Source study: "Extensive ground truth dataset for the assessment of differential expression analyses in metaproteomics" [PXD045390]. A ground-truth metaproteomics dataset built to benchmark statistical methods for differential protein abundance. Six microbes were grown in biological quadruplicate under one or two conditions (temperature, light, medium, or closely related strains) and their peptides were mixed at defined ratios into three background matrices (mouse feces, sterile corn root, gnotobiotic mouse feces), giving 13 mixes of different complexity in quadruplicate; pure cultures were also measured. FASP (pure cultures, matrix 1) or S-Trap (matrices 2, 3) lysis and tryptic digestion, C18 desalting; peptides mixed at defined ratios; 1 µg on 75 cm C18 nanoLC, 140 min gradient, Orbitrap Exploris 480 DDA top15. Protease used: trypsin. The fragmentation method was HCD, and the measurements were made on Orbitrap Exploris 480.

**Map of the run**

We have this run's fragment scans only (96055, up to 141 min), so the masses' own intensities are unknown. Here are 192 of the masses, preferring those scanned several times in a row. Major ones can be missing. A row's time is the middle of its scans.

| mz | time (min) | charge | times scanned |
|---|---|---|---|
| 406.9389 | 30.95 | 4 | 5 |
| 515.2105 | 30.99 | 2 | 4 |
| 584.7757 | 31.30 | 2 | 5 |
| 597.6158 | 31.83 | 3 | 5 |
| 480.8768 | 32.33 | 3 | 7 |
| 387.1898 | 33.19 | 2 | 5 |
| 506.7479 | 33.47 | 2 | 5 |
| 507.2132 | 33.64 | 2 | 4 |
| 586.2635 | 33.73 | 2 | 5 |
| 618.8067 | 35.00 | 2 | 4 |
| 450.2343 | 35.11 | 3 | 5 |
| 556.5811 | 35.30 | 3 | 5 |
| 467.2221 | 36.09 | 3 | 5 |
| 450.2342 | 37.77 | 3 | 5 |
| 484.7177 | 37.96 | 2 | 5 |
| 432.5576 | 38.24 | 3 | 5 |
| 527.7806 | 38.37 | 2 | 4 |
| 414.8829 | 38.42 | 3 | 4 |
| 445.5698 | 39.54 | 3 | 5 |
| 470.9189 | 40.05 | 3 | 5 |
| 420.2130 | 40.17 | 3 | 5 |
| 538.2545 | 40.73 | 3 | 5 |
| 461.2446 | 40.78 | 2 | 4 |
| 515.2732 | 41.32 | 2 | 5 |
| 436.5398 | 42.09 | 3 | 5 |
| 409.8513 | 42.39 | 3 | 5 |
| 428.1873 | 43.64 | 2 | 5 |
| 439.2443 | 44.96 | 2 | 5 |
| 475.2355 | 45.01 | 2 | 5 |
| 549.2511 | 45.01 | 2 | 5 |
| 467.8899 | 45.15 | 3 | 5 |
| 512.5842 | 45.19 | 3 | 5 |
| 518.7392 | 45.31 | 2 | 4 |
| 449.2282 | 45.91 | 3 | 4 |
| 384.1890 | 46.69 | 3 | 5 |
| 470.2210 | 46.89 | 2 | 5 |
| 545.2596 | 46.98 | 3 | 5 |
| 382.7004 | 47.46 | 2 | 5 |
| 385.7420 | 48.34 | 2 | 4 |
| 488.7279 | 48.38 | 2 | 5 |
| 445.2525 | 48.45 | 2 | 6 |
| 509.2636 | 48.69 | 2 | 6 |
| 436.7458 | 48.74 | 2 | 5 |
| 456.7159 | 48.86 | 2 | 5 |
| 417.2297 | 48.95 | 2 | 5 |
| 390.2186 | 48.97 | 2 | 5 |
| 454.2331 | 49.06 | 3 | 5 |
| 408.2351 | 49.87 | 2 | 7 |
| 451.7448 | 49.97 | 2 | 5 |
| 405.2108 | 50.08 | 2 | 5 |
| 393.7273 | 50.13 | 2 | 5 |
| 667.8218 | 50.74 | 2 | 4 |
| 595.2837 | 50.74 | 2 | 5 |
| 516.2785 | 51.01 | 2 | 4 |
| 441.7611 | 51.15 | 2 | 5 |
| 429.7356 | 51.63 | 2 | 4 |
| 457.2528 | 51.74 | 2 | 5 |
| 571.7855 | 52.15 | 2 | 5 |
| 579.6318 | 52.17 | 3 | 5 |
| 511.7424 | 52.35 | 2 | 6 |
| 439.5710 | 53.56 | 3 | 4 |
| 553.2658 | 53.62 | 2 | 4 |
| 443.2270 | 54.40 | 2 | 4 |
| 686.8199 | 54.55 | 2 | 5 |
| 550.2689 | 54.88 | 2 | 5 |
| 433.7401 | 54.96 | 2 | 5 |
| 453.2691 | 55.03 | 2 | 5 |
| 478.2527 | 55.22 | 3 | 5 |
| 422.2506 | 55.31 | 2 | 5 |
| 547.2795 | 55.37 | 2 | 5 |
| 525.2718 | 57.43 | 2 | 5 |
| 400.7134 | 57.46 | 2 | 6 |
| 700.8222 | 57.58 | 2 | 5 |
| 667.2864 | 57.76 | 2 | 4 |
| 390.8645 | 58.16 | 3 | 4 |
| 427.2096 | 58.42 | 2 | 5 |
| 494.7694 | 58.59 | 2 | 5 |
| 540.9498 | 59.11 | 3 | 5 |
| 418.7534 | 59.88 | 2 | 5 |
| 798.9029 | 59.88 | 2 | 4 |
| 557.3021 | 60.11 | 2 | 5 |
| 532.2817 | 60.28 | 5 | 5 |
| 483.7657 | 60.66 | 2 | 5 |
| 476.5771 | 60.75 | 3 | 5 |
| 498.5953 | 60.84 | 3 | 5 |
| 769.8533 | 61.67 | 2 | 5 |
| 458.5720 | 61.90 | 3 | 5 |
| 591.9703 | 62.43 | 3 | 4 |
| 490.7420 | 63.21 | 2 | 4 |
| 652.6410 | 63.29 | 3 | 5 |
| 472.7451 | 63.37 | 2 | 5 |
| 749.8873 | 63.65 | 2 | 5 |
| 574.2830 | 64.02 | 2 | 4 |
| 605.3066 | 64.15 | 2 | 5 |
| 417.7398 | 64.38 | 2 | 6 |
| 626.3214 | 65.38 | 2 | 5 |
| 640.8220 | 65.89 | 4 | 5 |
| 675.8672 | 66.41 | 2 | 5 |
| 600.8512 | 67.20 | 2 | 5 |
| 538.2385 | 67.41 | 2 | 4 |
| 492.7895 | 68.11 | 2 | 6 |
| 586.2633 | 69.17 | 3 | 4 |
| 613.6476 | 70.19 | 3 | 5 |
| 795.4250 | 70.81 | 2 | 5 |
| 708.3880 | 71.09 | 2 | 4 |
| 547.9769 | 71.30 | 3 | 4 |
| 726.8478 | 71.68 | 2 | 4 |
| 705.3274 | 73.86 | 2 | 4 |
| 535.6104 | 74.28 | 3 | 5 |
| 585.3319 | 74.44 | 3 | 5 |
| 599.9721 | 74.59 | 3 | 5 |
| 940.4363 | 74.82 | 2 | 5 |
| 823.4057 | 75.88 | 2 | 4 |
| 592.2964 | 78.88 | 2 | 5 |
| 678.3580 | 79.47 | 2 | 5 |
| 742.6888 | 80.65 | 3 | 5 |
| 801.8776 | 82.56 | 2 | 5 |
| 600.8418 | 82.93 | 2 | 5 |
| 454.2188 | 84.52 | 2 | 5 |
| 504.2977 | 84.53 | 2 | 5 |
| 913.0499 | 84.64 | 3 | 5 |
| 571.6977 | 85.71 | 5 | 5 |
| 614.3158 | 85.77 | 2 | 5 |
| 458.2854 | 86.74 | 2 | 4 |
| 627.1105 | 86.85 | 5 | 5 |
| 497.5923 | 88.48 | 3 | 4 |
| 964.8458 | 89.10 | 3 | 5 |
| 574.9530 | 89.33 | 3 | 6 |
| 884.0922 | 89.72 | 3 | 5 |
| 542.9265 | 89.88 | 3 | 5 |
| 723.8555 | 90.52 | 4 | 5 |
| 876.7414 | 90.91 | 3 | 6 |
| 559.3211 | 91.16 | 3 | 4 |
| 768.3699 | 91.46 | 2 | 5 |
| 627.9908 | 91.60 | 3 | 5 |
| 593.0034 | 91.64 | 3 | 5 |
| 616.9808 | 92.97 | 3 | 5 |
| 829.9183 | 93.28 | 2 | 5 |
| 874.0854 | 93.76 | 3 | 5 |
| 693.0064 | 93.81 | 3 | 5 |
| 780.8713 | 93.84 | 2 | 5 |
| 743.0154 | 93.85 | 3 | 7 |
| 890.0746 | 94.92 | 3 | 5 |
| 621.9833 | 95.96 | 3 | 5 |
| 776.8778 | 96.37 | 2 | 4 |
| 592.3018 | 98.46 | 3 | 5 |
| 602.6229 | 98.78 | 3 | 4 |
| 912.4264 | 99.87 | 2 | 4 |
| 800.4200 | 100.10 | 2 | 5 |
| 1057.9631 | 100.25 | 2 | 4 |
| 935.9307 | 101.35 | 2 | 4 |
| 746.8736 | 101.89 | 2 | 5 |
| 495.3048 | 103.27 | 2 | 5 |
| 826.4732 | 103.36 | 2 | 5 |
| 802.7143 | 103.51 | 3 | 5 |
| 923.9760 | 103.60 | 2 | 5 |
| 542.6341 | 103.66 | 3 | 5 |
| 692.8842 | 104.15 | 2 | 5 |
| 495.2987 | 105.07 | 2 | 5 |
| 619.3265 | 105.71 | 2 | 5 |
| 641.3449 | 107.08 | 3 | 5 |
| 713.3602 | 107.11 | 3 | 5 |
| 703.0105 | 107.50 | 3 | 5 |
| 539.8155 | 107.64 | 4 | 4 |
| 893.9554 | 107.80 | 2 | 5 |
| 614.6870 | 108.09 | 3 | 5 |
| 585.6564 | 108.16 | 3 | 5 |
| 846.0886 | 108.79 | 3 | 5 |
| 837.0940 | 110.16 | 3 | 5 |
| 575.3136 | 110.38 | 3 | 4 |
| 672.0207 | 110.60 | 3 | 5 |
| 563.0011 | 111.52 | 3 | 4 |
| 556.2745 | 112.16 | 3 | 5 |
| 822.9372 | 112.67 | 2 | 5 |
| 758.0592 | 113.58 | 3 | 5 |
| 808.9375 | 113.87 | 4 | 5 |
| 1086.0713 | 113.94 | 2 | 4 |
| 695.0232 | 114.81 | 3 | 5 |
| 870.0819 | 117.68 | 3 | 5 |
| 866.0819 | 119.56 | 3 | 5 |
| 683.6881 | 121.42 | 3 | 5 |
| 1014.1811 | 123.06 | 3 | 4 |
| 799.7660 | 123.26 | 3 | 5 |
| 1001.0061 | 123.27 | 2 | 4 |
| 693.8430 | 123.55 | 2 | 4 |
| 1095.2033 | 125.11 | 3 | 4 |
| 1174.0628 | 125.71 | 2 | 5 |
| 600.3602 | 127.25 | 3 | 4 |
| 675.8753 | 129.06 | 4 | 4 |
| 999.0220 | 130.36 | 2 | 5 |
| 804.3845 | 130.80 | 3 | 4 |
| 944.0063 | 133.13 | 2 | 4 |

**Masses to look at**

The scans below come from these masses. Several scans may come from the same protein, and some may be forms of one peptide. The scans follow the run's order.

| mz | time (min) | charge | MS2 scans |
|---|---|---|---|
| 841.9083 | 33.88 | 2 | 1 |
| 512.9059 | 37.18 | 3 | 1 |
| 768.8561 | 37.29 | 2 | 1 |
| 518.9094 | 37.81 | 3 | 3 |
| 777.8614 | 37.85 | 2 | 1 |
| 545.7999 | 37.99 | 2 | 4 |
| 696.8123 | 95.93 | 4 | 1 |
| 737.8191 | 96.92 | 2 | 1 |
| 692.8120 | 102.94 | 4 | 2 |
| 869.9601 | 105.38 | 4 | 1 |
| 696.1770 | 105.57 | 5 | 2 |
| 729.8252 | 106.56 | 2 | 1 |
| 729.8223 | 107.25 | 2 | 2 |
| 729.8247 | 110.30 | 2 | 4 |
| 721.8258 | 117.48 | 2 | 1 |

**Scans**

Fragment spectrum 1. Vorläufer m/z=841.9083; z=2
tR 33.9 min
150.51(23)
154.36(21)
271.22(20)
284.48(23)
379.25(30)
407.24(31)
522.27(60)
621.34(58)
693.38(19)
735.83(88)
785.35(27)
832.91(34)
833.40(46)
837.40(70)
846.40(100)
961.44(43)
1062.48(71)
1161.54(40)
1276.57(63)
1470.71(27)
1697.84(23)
Top candidate: IVGHDVTN[Deamidated]GNEEGGRK (good)
Protein: Solute-binding component of ABC transporter (RL0489, Q1MM20, Rhizobium johnstonii)
Matched peaks: {"407.24": "b4", "522.27": "b5", "621.34": "b6", "735.83": "y14++", "785.35": "y15++", "832.91": "precursor-H2O++", "833.40": "precursor-NH3++", "837.40": "b8", "846.40": "y8", "961.44": "y9", "1062.48": "y10", "1161.54": "y11", "1276.57": "y12"}

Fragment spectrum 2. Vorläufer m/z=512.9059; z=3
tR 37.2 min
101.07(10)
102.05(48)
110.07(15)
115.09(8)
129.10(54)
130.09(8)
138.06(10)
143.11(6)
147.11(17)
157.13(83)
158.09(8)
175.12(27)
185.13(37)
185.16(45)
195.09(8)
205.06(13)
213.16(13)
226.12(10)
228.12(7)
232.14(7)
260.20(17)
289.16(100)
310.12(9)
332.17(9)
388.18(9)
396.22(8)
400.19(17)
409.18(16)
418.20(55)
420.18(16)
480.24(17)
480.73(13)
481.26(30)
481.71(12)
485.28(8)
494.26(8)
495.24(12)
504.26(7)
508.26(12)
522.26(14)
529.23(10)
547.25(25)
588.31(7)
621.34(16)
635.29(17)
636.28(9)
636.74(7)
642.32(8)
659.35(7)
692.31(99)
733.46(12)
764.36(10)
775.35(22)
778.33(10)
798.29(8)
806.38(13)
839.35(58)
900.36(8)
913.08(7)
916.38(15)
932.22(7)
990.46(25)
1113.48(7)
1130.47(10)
Top candidate: IVGHDVTN[Ammonia-loss]GNEEGGR (speculative) / IVGHDVTNGN[Ammonia-loss]EEGGR (speculative)
The peaks do not settle the modification site.
Protein: Solute-binding component of ABC transporter (RL0489, Q1MM20, Rhizobium johnstonii), if the peptide is right
Matched peaks, taking the likeliest candidate: {"102.05": "imm(E)", "110.07": "imm(H)", "158.09": "y1-NH3", "175.12": "y1", "185.16": "a2", "213.16": "b2", "232.14": "y2", "289.16": "y3", "310.12": "internal-GHD", "400.19": "y4-H2O", "409.18": "internal-VGHD", "418.20": "y4", "522.26": "b5", "529.23": "y5-H2O", "547.25": "y5", "621.34": "b6", "798.29": "y8-NH3", "916.38": "y9", "990.46": "b10", "1130.47": "y11"}

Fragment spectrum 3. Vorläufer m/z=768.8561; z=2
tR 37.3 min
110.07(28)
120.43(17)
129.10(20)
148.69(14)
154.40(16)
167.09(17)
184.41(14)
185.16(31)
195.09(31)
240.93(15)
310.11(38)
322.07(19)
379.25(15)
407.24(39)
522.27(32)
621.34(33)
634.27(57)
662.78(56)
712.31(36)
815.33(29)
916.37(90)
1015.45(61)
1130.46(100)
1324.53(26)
Top candidate: IVGHDVTN[Ammonia-loss]GNEEGGR (speculative) / IVGHDVTNGN[Ammonia-loss]EEGGR (speculative)
The peaks do not settle the modification site.
Protein: Solute-binding component of ABC transporter (RL0489, Q1MM20, Rhizobium johnstonii), if the peptide is right
Matched peaks, taking the likeliest candidate: {"110.07": "imm(H)", "167.09": "internal-GH-CO", "185.16": "a2", "195.09": "internal-GH", "310.11": "internal-GHD", "379.25": "a4", "407.24": "b4", "522.27": "b5", "621.34": "b6", "634.27": "y12++", "662.78": "y13++", "712.31": "y14++", "815.33": "y8", "916.37": "y9", "1015.45": "y10", "1130.46": "y11", "1324.53": "y13"}

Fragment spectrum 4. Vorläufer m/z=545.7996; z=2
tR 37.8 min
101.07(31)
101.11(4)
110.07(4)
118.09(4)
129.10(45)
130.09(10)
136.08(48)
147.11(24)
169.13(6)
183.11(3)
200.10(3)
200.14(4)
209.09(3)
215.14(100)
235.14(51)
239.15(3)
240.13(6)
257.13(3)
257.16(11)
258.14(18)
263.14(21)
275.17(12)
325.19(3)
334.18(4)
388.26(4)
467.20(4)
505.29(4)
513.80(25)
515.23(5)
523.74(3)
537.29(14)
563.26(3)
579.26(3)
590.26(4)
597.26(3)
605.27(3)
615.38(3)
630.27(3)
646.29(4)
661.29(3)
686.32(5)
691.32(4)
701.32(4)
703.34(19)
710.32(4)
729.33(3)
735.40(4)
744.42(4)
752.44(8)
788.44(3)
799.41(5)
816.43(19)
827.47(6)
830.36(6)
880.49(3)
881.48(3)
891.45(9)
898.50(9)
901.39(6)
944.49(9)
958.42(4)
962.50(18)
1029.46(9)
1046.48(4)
Top candidate: KAM[Oxidation]ENLLQK (firm)
Protein: Solute-binding component of ABC transporter (RL0489, Q1MM20, Rhizobium johnstonii)
Matched peaks: {"101.07": "imm(Q)", "101.11": "a1", "129.10": "y1-H2O", "130.09": "y1-NH3", "147.11": "y1", "183.11": "b2-NH3", "200.14": "b2", "257.16": "y2-H2O", "258.14": "y2-NH3", "275.17": "y2", "388.26": "y3", "513.80": "precursor-CH4SO++", "537.29": "precursor-NH3++", "590.26": "b5", "615.38": "y5", "686.32": "b6-NH3", "703.34": "b6", "744.42": "y6", "752.44": "b7-CH4SO", "788.44": "a7", "816.43": "b7", "827.47": "y7-CH4SO", "880.49": "b8-CH4SO", "898.50": "y8-CH4SO", "944.49": "b8", "962.50": "y8"}

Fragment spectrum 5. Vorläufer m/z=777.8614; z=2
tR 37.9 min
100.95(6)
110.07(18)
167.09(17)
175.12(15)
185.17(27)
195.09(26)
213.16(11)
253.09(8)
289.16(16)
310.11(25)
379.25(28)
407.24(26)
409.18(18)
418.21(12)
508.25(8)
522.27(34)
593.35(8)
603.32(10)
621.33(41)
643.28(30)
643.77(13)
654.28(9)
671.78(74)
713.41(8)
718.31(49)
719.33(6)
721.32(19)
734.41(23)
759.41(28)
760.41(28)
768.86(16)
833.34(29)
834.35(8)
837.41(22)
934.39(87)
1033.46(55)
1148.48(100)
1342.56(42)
Compared with scan 1, the neutral mass is about 128.09 Da lighter. The peaks in common include that scan's b4, b5, b6 and b8. Moved by the same mass: scan 1's y8 to 718.31 (y7 here), y9 to 833.34 (y8 here), y10 to 934.39 (y9 here), y11 to 1033.46 (y10 here), y12 to 1148.48 (y11 here).
Top candidate: IVGHDVTN[Deamidated]GNEEGGR (firm)
Protein: Solute-binding component of ABC transporter (RL0489, Q1MM20, Rhizobium johnstonii)
Matched peaks: {"110.07": "imm(H)", "167.09": "internal-GH-CO", "175.12": "y1", "185.17": "a2", "195.09": "internal-GH", "213.16": "b2", "253.09": "internal-HD", "289.16": "y3", "310.11": "internal-GHD", "379.25": "a4", "407.24": "b4", "409.18": "internal-VGHD", "418.21": "y4", "522.27": "b5", "621.33": "b6", "643.28": "y12++", "671.78": "y13++", "718.31": "y7", "721.32": "y14++", "768.86": "precursor-H2O++", "833.34": "y8", "837.41": "b8", "934.39": "y9", "1033.46": "y10", "1148.48": "y11", "1342.56": "y13"}

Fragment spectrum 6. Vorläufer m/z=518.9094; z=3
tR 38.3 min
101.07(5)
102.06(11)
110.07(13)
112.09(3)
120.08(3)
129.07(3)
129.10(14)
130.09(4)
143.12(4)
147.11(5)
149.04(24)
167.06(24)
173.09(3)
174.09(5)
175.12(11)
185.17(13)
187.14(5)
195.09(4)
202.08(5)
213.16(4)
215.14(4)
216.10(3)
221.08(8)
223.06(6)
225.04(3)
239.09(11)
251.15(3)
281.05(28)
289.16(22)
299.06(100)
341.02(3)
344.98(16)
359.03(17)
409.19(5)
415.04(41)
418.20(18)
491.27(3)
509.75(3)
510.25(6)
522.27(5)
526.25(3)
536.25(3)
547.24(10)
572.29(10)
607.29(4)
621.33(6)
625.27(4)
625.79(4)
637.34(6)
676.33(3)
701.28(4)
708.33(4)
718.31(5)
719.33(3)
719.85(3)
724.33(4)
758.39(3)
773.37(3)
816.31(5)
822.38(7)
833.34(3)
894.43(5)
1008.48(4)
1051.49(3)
Same neutral mass as scan 5, at another charge and at about the same time. Shared peaks include that scan's b2, b5, b6, y1, y3, y4, y7 and y8.
Top candidate: IVGHDVTN[Deamidated]GNEEGGR (firm)
Protein: Solute-binding component of ABC transporter (RL0489, Q1MM20, Rhizobium johnstonii)
Matched peaks: {"102.06": "imm(E)", "110.07": "imm(H)", "112.09": "imm(R-NH3)", "175.12": "y1", "185.17": "a2", "213.16": "b2", "289.16": "y3", "409.19": "internal-VGHD", "418.20": "y4", "522.27": "b5", "547.24": "y5", "621.33": "b6", "625.27": "b12-NH3++", "701.28": "y7-NH3", "718.31": "y7", "816.31": "y8-NH3", "833.34": "y8", "894.43": "b9", "1008.48": "b10"}

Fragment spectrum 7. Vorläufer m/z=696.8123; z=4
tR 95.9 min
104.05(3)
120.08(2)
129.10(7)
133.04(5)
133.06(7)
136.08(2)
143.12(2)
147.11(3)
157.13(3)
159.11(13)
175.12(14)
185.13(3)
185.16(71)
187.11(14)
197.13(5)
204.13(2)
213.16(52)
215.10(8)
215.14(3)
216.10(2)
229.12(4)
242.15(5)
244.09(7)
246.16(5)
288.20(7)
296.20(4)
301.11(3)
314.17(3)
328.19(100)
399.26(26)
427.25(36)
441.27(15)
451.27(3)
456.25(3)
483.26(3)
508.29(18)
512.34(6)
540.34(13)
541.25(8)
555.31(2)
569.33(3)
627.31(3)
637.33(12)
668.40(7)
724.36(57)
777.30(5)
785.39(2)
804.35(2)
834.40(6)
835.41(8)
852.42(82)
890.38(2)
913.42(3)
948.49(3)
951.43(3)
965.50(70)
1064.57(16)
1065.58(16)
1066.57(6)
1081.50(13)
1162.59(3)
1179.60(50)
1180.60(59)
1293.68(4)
Top candidate: DQGFMM[Oxidation]GFGIDPKDPNKIGDEDDAR (tentative) / DQGFM[Oxidation]MGFGIDPKDPNKIGDEDDAR (tentative)
The peaks do not settle the modification site.
Protein: Solute-binding component of ABC transporter (RL0489, Q1MM20, Rhizobium johnstonii)
Matched peaks, taking the likeliest candidate: {"104.05": "imm(M)", "120.08": "imm(F)", "175.12": "y1", "244.09": "b2", "246.16": "y2", "301.11": "b3", "777.30": "y7", "890.38": "y8", "1081.50": "b20-H2O++"}
Looks chimeric with: VLDVLQSEGYIR (2+, m/z 696.38): b2 213.16, y2 288.20, b3 328.19, b4 427.25, y3 451.27, y4 508.29, b5 540.34, y5 637.33, b6 668.40, y6 724.36, y7 852.42, y8 965.50, y9 1064.57, y10 1179.60

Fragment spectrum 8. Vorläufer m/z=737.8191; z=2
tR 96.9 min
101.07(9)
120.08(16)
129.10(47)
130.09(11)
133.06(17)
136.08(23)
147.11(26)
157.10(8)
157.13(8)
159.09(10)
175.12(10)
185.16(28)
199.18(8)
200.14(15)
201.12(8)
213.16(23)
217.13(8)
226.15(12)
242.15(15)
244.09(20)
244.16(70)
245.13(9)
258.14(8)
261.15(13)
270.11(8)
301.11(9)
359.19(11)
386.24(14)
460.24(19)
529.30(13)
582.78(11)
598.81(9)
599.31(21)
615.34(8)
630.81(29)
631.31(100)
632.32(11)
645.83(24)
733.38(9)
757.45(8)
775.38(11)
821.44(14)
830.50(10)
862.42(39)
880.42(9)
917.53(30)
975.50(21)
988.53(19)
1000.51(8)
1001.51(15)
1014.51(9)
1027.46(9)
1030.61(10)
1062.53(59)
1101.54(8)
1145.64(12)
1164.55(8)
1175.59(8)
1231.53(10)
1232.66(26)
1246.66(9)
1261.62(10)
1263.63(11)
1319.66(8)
Top candidate: DQGFM[Oxidation]M[Oxidation]GFGIDPK (firm)
Protein: Solute-binding component of ABC transporter (RL0489, Q1MM20, Rhizobium johnstonii)
Matched peaks: {"101.07": "imm(Q)", "120.08": "imm(F)", "129.10": "y1-H2O", "130.09": "y1-NH3", "147.11": "y1", "226.15": "y2-H2O", "244.09": "b2", "244.16": "y2", "301.11": "b3", "359.19": "y3", "529.30": "y5", "733.38": "y7", "862.42": "y8-H2O", "880.42": "y8", "1027.46": "y9", "1231.53": "y11"}
Looks chimeric with: GVSGLSLSDIEEAAK (2+, m/z 738.39): b2 157.10, y7 775.38, y9 975.50, y10 1062.53, y13 1319.66

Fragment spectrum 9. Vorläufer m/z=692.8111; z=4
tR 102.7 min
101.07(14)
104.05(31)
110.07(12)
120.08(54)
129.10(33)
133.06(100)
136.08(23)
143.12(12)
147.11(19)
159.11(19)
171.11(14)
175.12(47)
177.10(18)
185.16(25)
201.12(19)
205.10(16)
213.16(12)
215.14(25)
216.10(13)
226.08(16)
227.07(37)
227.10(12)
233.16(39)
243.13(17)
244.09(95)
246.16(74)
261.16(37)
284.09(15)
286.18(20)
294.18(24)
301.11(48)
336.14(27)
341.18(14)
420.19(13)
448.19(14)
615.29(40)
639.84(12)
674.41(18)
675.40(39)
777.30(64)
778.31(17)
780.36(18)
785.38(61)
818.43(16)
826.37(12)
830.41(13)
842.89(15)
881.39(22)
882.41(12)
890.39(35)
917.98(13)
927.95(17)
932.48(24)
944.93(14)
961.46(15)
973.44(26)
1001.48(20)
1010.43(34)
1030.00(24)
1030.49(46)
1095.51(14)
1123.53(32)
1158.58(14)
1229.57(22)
Top candidate: DQGFMMGFGIDPKDPNKIGDEDDAR (firm)
Protein: Solute-binding component of ABC transporter (RL0489, Q1MM20, Rhizobium johnstonii)
Matched peaks: {"101.07": "imm(Q)", "104.05": "imm(M)", "120.08": "imm(F)", "143.12": "internal-GI-CO", "171.11": "internal-GI", "175.12": "y1", "177.10": "internal-GF-CO", "205.10": "internal-GF", "216.10": "a2", "226.08": "b2-H2O", "227.07": "b2-NH3", "244.09": "b2", "246.16": "y2", "284.09": "b3-NH3", "301.11": "b3", "336.14": "internal-GFM", "341.18": "internal-DPK", "420.19": "a4", "448.19": "b4", "615.29": "y11++", "777.30": "y7", "785.38": "y14++", "842.89": "y15++", "890.39": "y8", "927.95": "y17++", "1001.48": "y18++", "1030.00": "y19++", "1030.49": "y19++ isotope", "1095.51": "y20++", "1229.57": "y11"}

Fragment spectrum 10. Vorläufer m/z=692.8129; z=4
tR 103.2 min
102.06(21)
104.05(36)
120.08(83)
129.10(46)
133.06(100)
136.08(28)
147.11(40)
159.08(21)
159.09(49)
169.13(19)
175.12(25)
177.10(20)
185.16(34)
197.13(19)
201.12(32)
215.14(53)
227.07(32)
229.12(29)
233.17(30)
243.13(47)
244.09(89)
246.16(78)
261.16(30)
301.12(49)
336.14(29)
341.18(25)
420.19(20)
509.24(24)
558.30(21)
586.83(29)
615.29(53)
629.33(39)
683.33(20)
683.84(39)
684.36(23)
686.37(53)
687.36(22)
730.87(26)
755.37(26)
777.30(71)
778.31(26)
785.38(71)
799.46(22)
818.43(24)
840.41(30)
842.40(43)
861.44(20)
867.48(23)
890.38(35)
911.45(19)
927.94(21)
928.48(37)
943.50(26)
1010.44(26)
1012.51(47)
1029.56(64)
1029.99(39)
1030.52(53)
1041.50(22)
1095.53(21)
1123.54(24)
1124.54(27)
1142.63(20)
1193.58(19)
Same precursor as scan 9. Recurring here: scan 9's y2, y7, y8, y11++, y14++, y17++, y19++ and y20++.
Top candidate: DQGFMMGFGIDPKDPNKIGDEDDAR (good)
Protein: Solute-binding component of ABC transporter (RL0489, Q1MM20, Rhizobium johnstonii)
Matched peaks: {"102.06": "imm(E)", "104.05": "imm(M)", "120.08": "imm(F)", "175.12": "y1", "227.07": "b2-NH3", "244.09": "b2", "246.16": "y2", "301.12": "b3", "336.14": "internal-GFM", "341.18": "internal-DPK", "615.29": "y11++", "777.30": "y7", "785.38": "y14++", "842.40": "y23+++", "890.38": "y8", "927.94": "y17++", "1029.99": "y19++", "1095.53": "y20++"}

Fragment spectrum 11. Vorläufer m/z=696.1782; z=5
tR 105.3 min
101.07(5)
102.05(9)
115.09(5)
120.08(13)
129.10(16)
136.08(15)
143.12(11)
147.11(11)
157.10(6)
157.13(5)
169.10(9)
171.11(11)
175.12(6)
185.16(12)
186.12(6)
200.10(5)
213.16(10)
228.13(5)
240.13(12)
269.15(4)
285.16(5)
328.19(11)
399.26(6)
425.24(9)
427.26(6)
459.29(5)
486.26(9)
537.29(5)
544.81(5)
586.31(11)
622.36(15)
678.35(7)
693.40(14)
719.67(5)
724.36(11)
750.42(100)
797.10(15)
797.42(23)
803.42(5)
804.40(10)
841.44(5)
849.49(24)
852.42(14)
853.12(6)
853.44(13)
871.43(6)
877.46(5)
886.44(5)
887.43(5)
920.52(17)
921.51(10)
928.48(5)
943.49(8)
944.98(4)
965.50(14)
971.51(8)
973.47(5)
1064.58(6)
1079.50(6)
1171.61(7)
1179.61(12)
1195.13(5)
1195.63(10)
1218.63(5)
Top candidate: KAMENLLQKDPSINVIHTINEPAAVGAYQALK (good)
Protein: Solute-binding component of ABC transporter (RL0489, Q1MM20, Rhizobium johnstonii)
Matched peaks: {"101.07": "imm(Q)", "102.05": "imm(E)", "129.10": "y1-H2O", "136.08": "imm(Y)", "143.12": "internal-AV-CO", "147.11": "y1", "157.10": "internal-VG", "169.10": "internal-PA", "171.11": "internal-AV", "200.10": "internal-QA", "228.13": "internal-NL", "240.13": "internal-PAA", "425.24": "y8++", "459.29": "y4", "544.81": "y11++", "586.31": "b10++", "622.36": "y5", "678.35": "b12++", "693.40": "y6", "750.42": "y7", "797.10": "b21+++", "841.44": "b15++", "849.49": "y8", "853.12": "b23+++", "920.52": "y9", "928.48": "b8", "1064.58": "b19-H2O++", "1171.61": "b10", "1195.13": "b21++", "1195.63": "b21++ isotope"}
Looks chimeric with: VLDVLQSEGYIR (2+, m/z 696.38): y1 175.12, b2 213.16, b3 328.19, b4 427.26, y6 724.36, y7 852.42, y8 965.50, y10 1179.61

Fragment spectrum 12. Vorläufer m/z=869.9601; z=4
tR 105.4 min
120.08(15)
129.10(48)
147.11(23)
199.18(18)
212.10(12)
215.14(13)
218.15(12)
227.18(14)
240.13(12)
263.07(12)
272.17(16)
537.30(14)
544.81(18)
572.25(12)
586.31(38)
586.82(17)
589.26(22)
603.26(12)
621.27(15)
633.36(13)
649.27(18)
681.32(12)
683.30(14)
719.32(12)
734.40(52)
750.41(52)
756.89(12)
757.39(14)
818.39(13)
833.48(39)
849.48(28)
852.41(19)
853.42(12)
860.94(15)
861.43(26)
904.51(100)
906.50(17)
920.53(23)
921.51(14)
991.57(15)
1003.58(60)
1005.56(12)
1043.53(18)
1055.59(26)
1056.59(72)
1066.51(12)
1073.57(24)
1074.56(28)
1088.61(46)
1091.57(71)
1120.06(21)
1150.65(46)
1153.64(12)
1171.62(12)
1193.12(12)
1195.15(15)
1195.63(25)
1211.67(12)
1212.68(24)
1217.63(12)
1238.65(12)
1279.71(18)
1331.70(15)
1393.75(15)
Same neutral mass as scan 11, in a different charge state and at about the same time. Recurring here: that scan's b10, b10++, b21++, y1, y7, y8, y9 and y11++.
Top candidate: KAMENLLQKDPSINVIHTINEPAAVGAYQALK (good)
Protein: Solute-binding component of ABC transporter (RL0489, Q1MM20, Rhizobium johnstonii)
Matched peaks: {"129.10": "y1-H2O", "147.11": "y1", "240.13": "internal-PAA", "544.81": "y11++", "586.31": "b10++", "750.41": "y7", "849.48": "y8", "920.53": "y9", "991.57": "y10", "1056.59": "b9", "1088.61": "y11", "1153.64": "y22++", "1171.62": "b10", "1195.15": "b21++", "1217.63": "y12", "1331.70": "y13"}

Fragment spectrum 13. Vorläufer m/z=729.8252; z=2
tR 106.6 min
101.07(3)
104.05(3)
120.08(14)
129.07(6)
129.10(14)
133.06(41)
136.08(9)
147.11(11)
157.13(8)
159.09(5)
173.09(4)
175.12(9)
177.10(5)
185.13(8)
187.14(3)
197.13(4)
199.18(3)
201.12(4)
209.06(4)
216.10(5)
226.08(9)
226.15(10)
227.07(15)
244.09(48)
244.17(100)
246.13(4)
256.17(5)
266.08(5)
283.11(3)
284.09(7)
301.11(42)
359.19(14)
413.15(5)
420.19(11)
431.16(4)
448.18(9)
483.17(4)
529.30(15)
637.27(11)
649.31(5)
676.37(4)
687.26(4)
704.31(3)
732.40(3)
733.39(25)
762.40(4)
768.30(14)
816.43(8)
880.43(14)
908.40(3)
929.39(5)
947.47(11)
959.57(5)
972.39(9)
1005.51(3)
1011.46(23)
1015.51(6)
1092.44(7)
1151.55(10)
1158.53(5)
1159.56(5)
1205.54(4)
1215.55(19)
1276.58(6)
Relative to scan 8, the neutral mass is about 15.99 Da lighter. Recurring here: that scan's b2, b3, y1, y2, y3, y5, y7 and y8. Moved by the same mass: scan 8's y9 to 1011.46, y11 to 1215.55.
Top candidate: DQGFMM[Oxidation]GFGIDPK (firm)
Protein: Solute-binding component of ABC transporter (RL0489, Q1MM20, Rhizobium johnstonii)
Matched peaks: {"101.07": "imm(Q)", "104.05": "imm(M)", "120.08": "imm(F)", "129.10": "y1-H2O", "147.11": "y1", "216.10": "a2", "226.08": "b2-H2O", "226.15": "y2-H2O", "227.07": "b2-NH3", "244.09": "b2", "244.17": "y2", "283.11": "b3-H2O", "284.09": "b3-NH3", "301.11": "b3", "359.19": "y3", "420.19": "a4", "431.16": "b4-NH3", "448.18": "b4", "483.17": "internal-GFMM[Oxidation]", "529.30": "y5", "676.37": "y6", "733.39": "y7", "880.43": "y8", "947.47": "y9-CH4SO", "1011.46": "y9", "1151.55": "y11-CH4SO", "1158.53": "y10", "1215.55": "y11"}

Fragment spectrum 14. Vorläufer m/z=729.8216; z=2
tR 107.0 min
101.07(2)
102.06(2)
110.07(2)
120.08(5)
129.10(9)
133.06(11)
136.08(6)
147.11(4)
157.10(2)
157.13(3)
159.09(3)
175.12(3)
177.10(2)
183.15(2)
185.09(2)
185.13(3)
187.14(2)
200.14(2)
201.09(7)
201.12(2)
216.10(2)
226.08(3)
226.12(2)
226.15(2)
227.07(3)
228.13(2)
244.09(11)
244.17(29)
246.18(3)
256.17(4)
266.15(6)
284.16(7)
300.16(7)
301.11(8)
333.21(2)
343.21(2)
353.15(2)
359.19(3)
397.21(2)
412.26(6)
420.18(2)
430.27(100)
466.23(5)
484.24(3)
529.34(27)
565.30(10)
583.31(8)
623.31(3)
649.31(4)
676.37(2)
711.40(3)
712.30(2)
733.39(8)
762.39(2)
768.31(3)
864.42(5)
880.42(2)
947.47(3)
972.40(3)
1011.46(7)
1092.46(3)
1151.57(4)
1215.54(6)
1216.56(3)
Same precursor as scan 13 and at about the same time. A modification may sit on another residue here, which would move the fragments between the two sites. The peaks in common include scan 13's b3, y1, y2, y3, y6, y7, y9 and y11.
Top candidate: DQGFM[Oxidation]MGFGIDPK (tentative) / DQGFMM[Oxidation]GFGIDPK (tentative)
The peaks do not settle the modification site.
Protein: Solute-binding component of ABC transporter (RL0489, Q1MM20, Rhizobium johnstonii)
Matched peaks, taking the likeliest candidate: {"101.07": "imm(Q)", "120.08": "imm(F)", "129.10": "y1-H2O", "147.11": "y1", "216.10": "a2", "226.08": "b2-H2O", "226.15": "y2-H2O", "227.07": "b2-NH3", "244.09": "b2", "244.17": "y2", "301.11": "b3", "359.19": "y3", "676.37": "y6", "733.39": "y7", "864.42": "y8", "1011.46": "y9", "1215.54": "y11"}

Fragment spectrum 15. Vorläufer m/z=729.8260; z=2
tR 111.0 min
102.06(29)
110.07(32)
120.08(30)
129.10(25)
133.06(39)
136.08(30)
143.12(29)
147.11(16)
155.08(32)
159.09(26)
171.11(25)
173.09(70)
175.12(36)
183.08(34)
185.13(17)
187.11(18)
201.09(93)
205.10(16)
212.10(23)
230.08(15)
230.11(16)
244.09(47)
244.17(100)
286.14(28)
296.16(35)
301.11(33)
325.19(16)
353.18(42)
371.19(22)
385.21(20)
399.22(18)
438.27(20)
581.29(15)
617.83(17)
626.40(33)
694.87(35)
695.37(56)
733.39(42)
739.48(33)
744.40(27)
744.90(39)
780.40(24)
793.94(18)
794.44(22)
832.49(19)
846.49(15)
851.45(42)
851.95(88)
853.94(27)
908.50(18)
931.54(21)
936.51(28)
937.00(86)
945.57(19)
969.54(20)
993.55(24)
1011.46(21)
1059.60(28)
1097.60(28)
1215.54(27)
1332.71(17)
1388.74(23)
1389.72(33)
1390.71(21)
The same precursor as scan 13, but 4 min later. A modification may sit on another residue here, which would move the fragments between the two sites. The peaks in common include that scan's b2, b3, y1, y2, y7 and y9.
Top candidate: DQGFM[Oxidation]MGFGIDPK (tentative) / DQGFMM[Oxidation]GFGIDPK (tentative)
The peaks do not settle the modification site.
Protein: Solute-binding component of ABC transporter (RL0489, Q1MM20, Rhizobium johnstonii)
Matched peaks, taking the likeliest candidate: {"120.08": "imm(F)", "129.10": "y1-H2O", "147.11": "y1", "244.09": "b2", "244.17": "y2", "301.11": "b3", "733.39": "y7", "1011.46": "y9"}

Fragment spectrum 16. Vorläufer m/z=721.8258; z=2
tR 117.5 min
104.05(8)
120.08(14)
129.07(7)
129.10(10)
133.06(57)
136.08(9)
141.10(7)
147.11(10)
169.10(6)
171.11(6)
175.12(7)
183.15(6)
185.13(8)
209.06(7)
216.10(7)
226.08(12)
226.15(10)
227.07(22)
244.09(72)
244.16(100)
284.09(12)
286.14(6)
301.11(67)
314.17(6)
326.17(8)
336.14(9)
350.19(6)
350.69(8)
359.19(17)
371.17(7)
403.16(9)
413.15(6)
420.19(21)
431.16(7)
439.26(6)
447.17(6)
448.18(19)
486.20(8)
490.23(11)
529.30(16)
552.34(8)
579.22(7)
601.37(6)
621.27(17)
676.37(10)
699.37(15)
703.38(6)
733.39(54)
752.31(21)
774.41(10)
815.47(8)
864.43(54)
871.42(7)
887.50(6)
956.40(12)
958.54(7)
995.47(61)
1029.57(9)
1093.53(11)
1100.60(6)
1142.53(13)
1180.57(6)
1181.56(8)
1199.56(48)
Against scan 13, this peptide measures about 16.00 Da lighter. Shared peaks include scan 13's b3, b4, y1, y2, y3, y5, y6 and y7. Moved by the same mass: that scan's y8 to 864.43, y9 to 995.47, y10 to 1142.53, y11 to 1199.56.
Top candidate: DQGFMMGFGIDPK (firm)
Protein: Solute-binding component of ABC transporter (RL0489, Q1MM20, Rhizobium johnstonii)
Matched peaks: {"104.05": "imm(M)", "120.08": "imm(F)", "129.10": "y1-H2O", "147.11": "y1", "171.11": "internal-GI", "216.10": "a2", "226.08": "b2-H2O", "226.15": "y2-H2O", "227.07": "b2-NH3", "244.09": "b2", "244.16": "y2", "284.09": "b3-NH3", "286.14": "internal-GID", "301.11": "b3", "326.17": "internal-IDP", "336.14": "internal-GFM", "359.19": "y3", "420.19": "a4", "431.16": "b4-NH3", "448.18": "b4", "529.30": "y5", "579.22": "b5", "676.37": "y6", "733.39": "y7", "864.43": "y8", "995.47": "y9", "1142.53": "y10", "1199.56": "y11"}

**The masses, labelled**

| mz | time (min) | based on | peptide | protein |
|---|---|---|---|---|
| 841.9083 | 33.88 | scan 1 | IVGHDVTN[Deamidated]GNEEGGRK | Solute-binding component of ABC transporter (Q1MM20) |
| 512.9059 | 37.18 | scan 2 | IVGHDVTN[Ammonia-loss]GNEEGGR (only a guess) | Solute-binding component of ABC transporter (Q1MM20), if the peptide is right |
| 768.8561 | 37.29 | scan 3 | IVGHDVTN[Ammonia-loss]GNEEGGR (only a guess) | Solute-binding component of ABC transporter (Q1MM20), if the peptide is right |
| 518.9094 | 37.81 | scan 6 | IVGHDVTN[Deamidated]GNEEGGR | Solute-binding component of ABC transporter (Q1MM20) |
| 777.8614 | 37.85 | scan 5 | IVGHDVTN[Deamidated]GNEEGGR | Solute-binding component of ABC transporter (Q1MM20) |
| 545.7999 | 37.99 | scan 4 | KAM[Oxidation]ENLLQK | Solute-binding component of ABC transporter (Q1MM20) |
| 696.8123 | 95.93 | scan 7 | DQGFMM[Oxidation]GFGIDPKDPNKIGDEDDAR (site uncertain) | Solute-binding component of ABC transporter (Q1MM20) |
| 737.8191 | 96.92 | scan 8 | DQGFM[Oxidation]M[Oxidation]GFGIDPK | Solute-binding component of ABC transporter (Q1MM20) |
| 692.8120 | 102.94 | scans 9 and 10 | DQGFMMGFGIDPKDPNKIGDEDDAR | Solute-binding component of ABC transporter (Q1MM20) |
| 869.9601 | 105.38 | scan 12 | KAMENLLQKDPSINVIHTINEPAAVGAYQALK | Solute-binding component of ABC transporter (Q1MM20) |
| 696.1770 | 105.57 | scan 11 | KAMENLLQKDPSINVIHTINEPAAVGAYQALK | Solute-binding component of ABC transporter (Q1MM20) |
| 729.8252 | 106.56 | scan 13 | DQGFMM[Oxidation]GFGIDPK | Solute-binding component of ABC transporter (Q1MM20) |
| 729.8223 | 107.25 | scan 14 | DQGFM[Oxidation]MGFGIDPK (site uncertain) | Solute-binding component of ABC transporter (Q1MM20) |
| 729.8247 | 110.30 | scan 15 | DQGFM[Oxidation]MGFGIDPK (site uncertain) | Solute-binding component of ABC transporter (Q1MM20) |
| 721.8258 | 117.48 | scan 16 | DQGFMMGFGIDPK | Solute-binding component of ABC transporter (Q1MM20) |

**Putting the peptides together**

- Scans 1, 4, 5, 6, 7, 8, 9, 10, 11, 12, 13, 14, 15 and 16: 6 peptides of Solute-binding component of ABC transporter (RL0489, Q1MM20, Rhizobium johnstonii). These scans cover residues 173-244 of its 339 residues. Scans 2 and 3 may belong here too.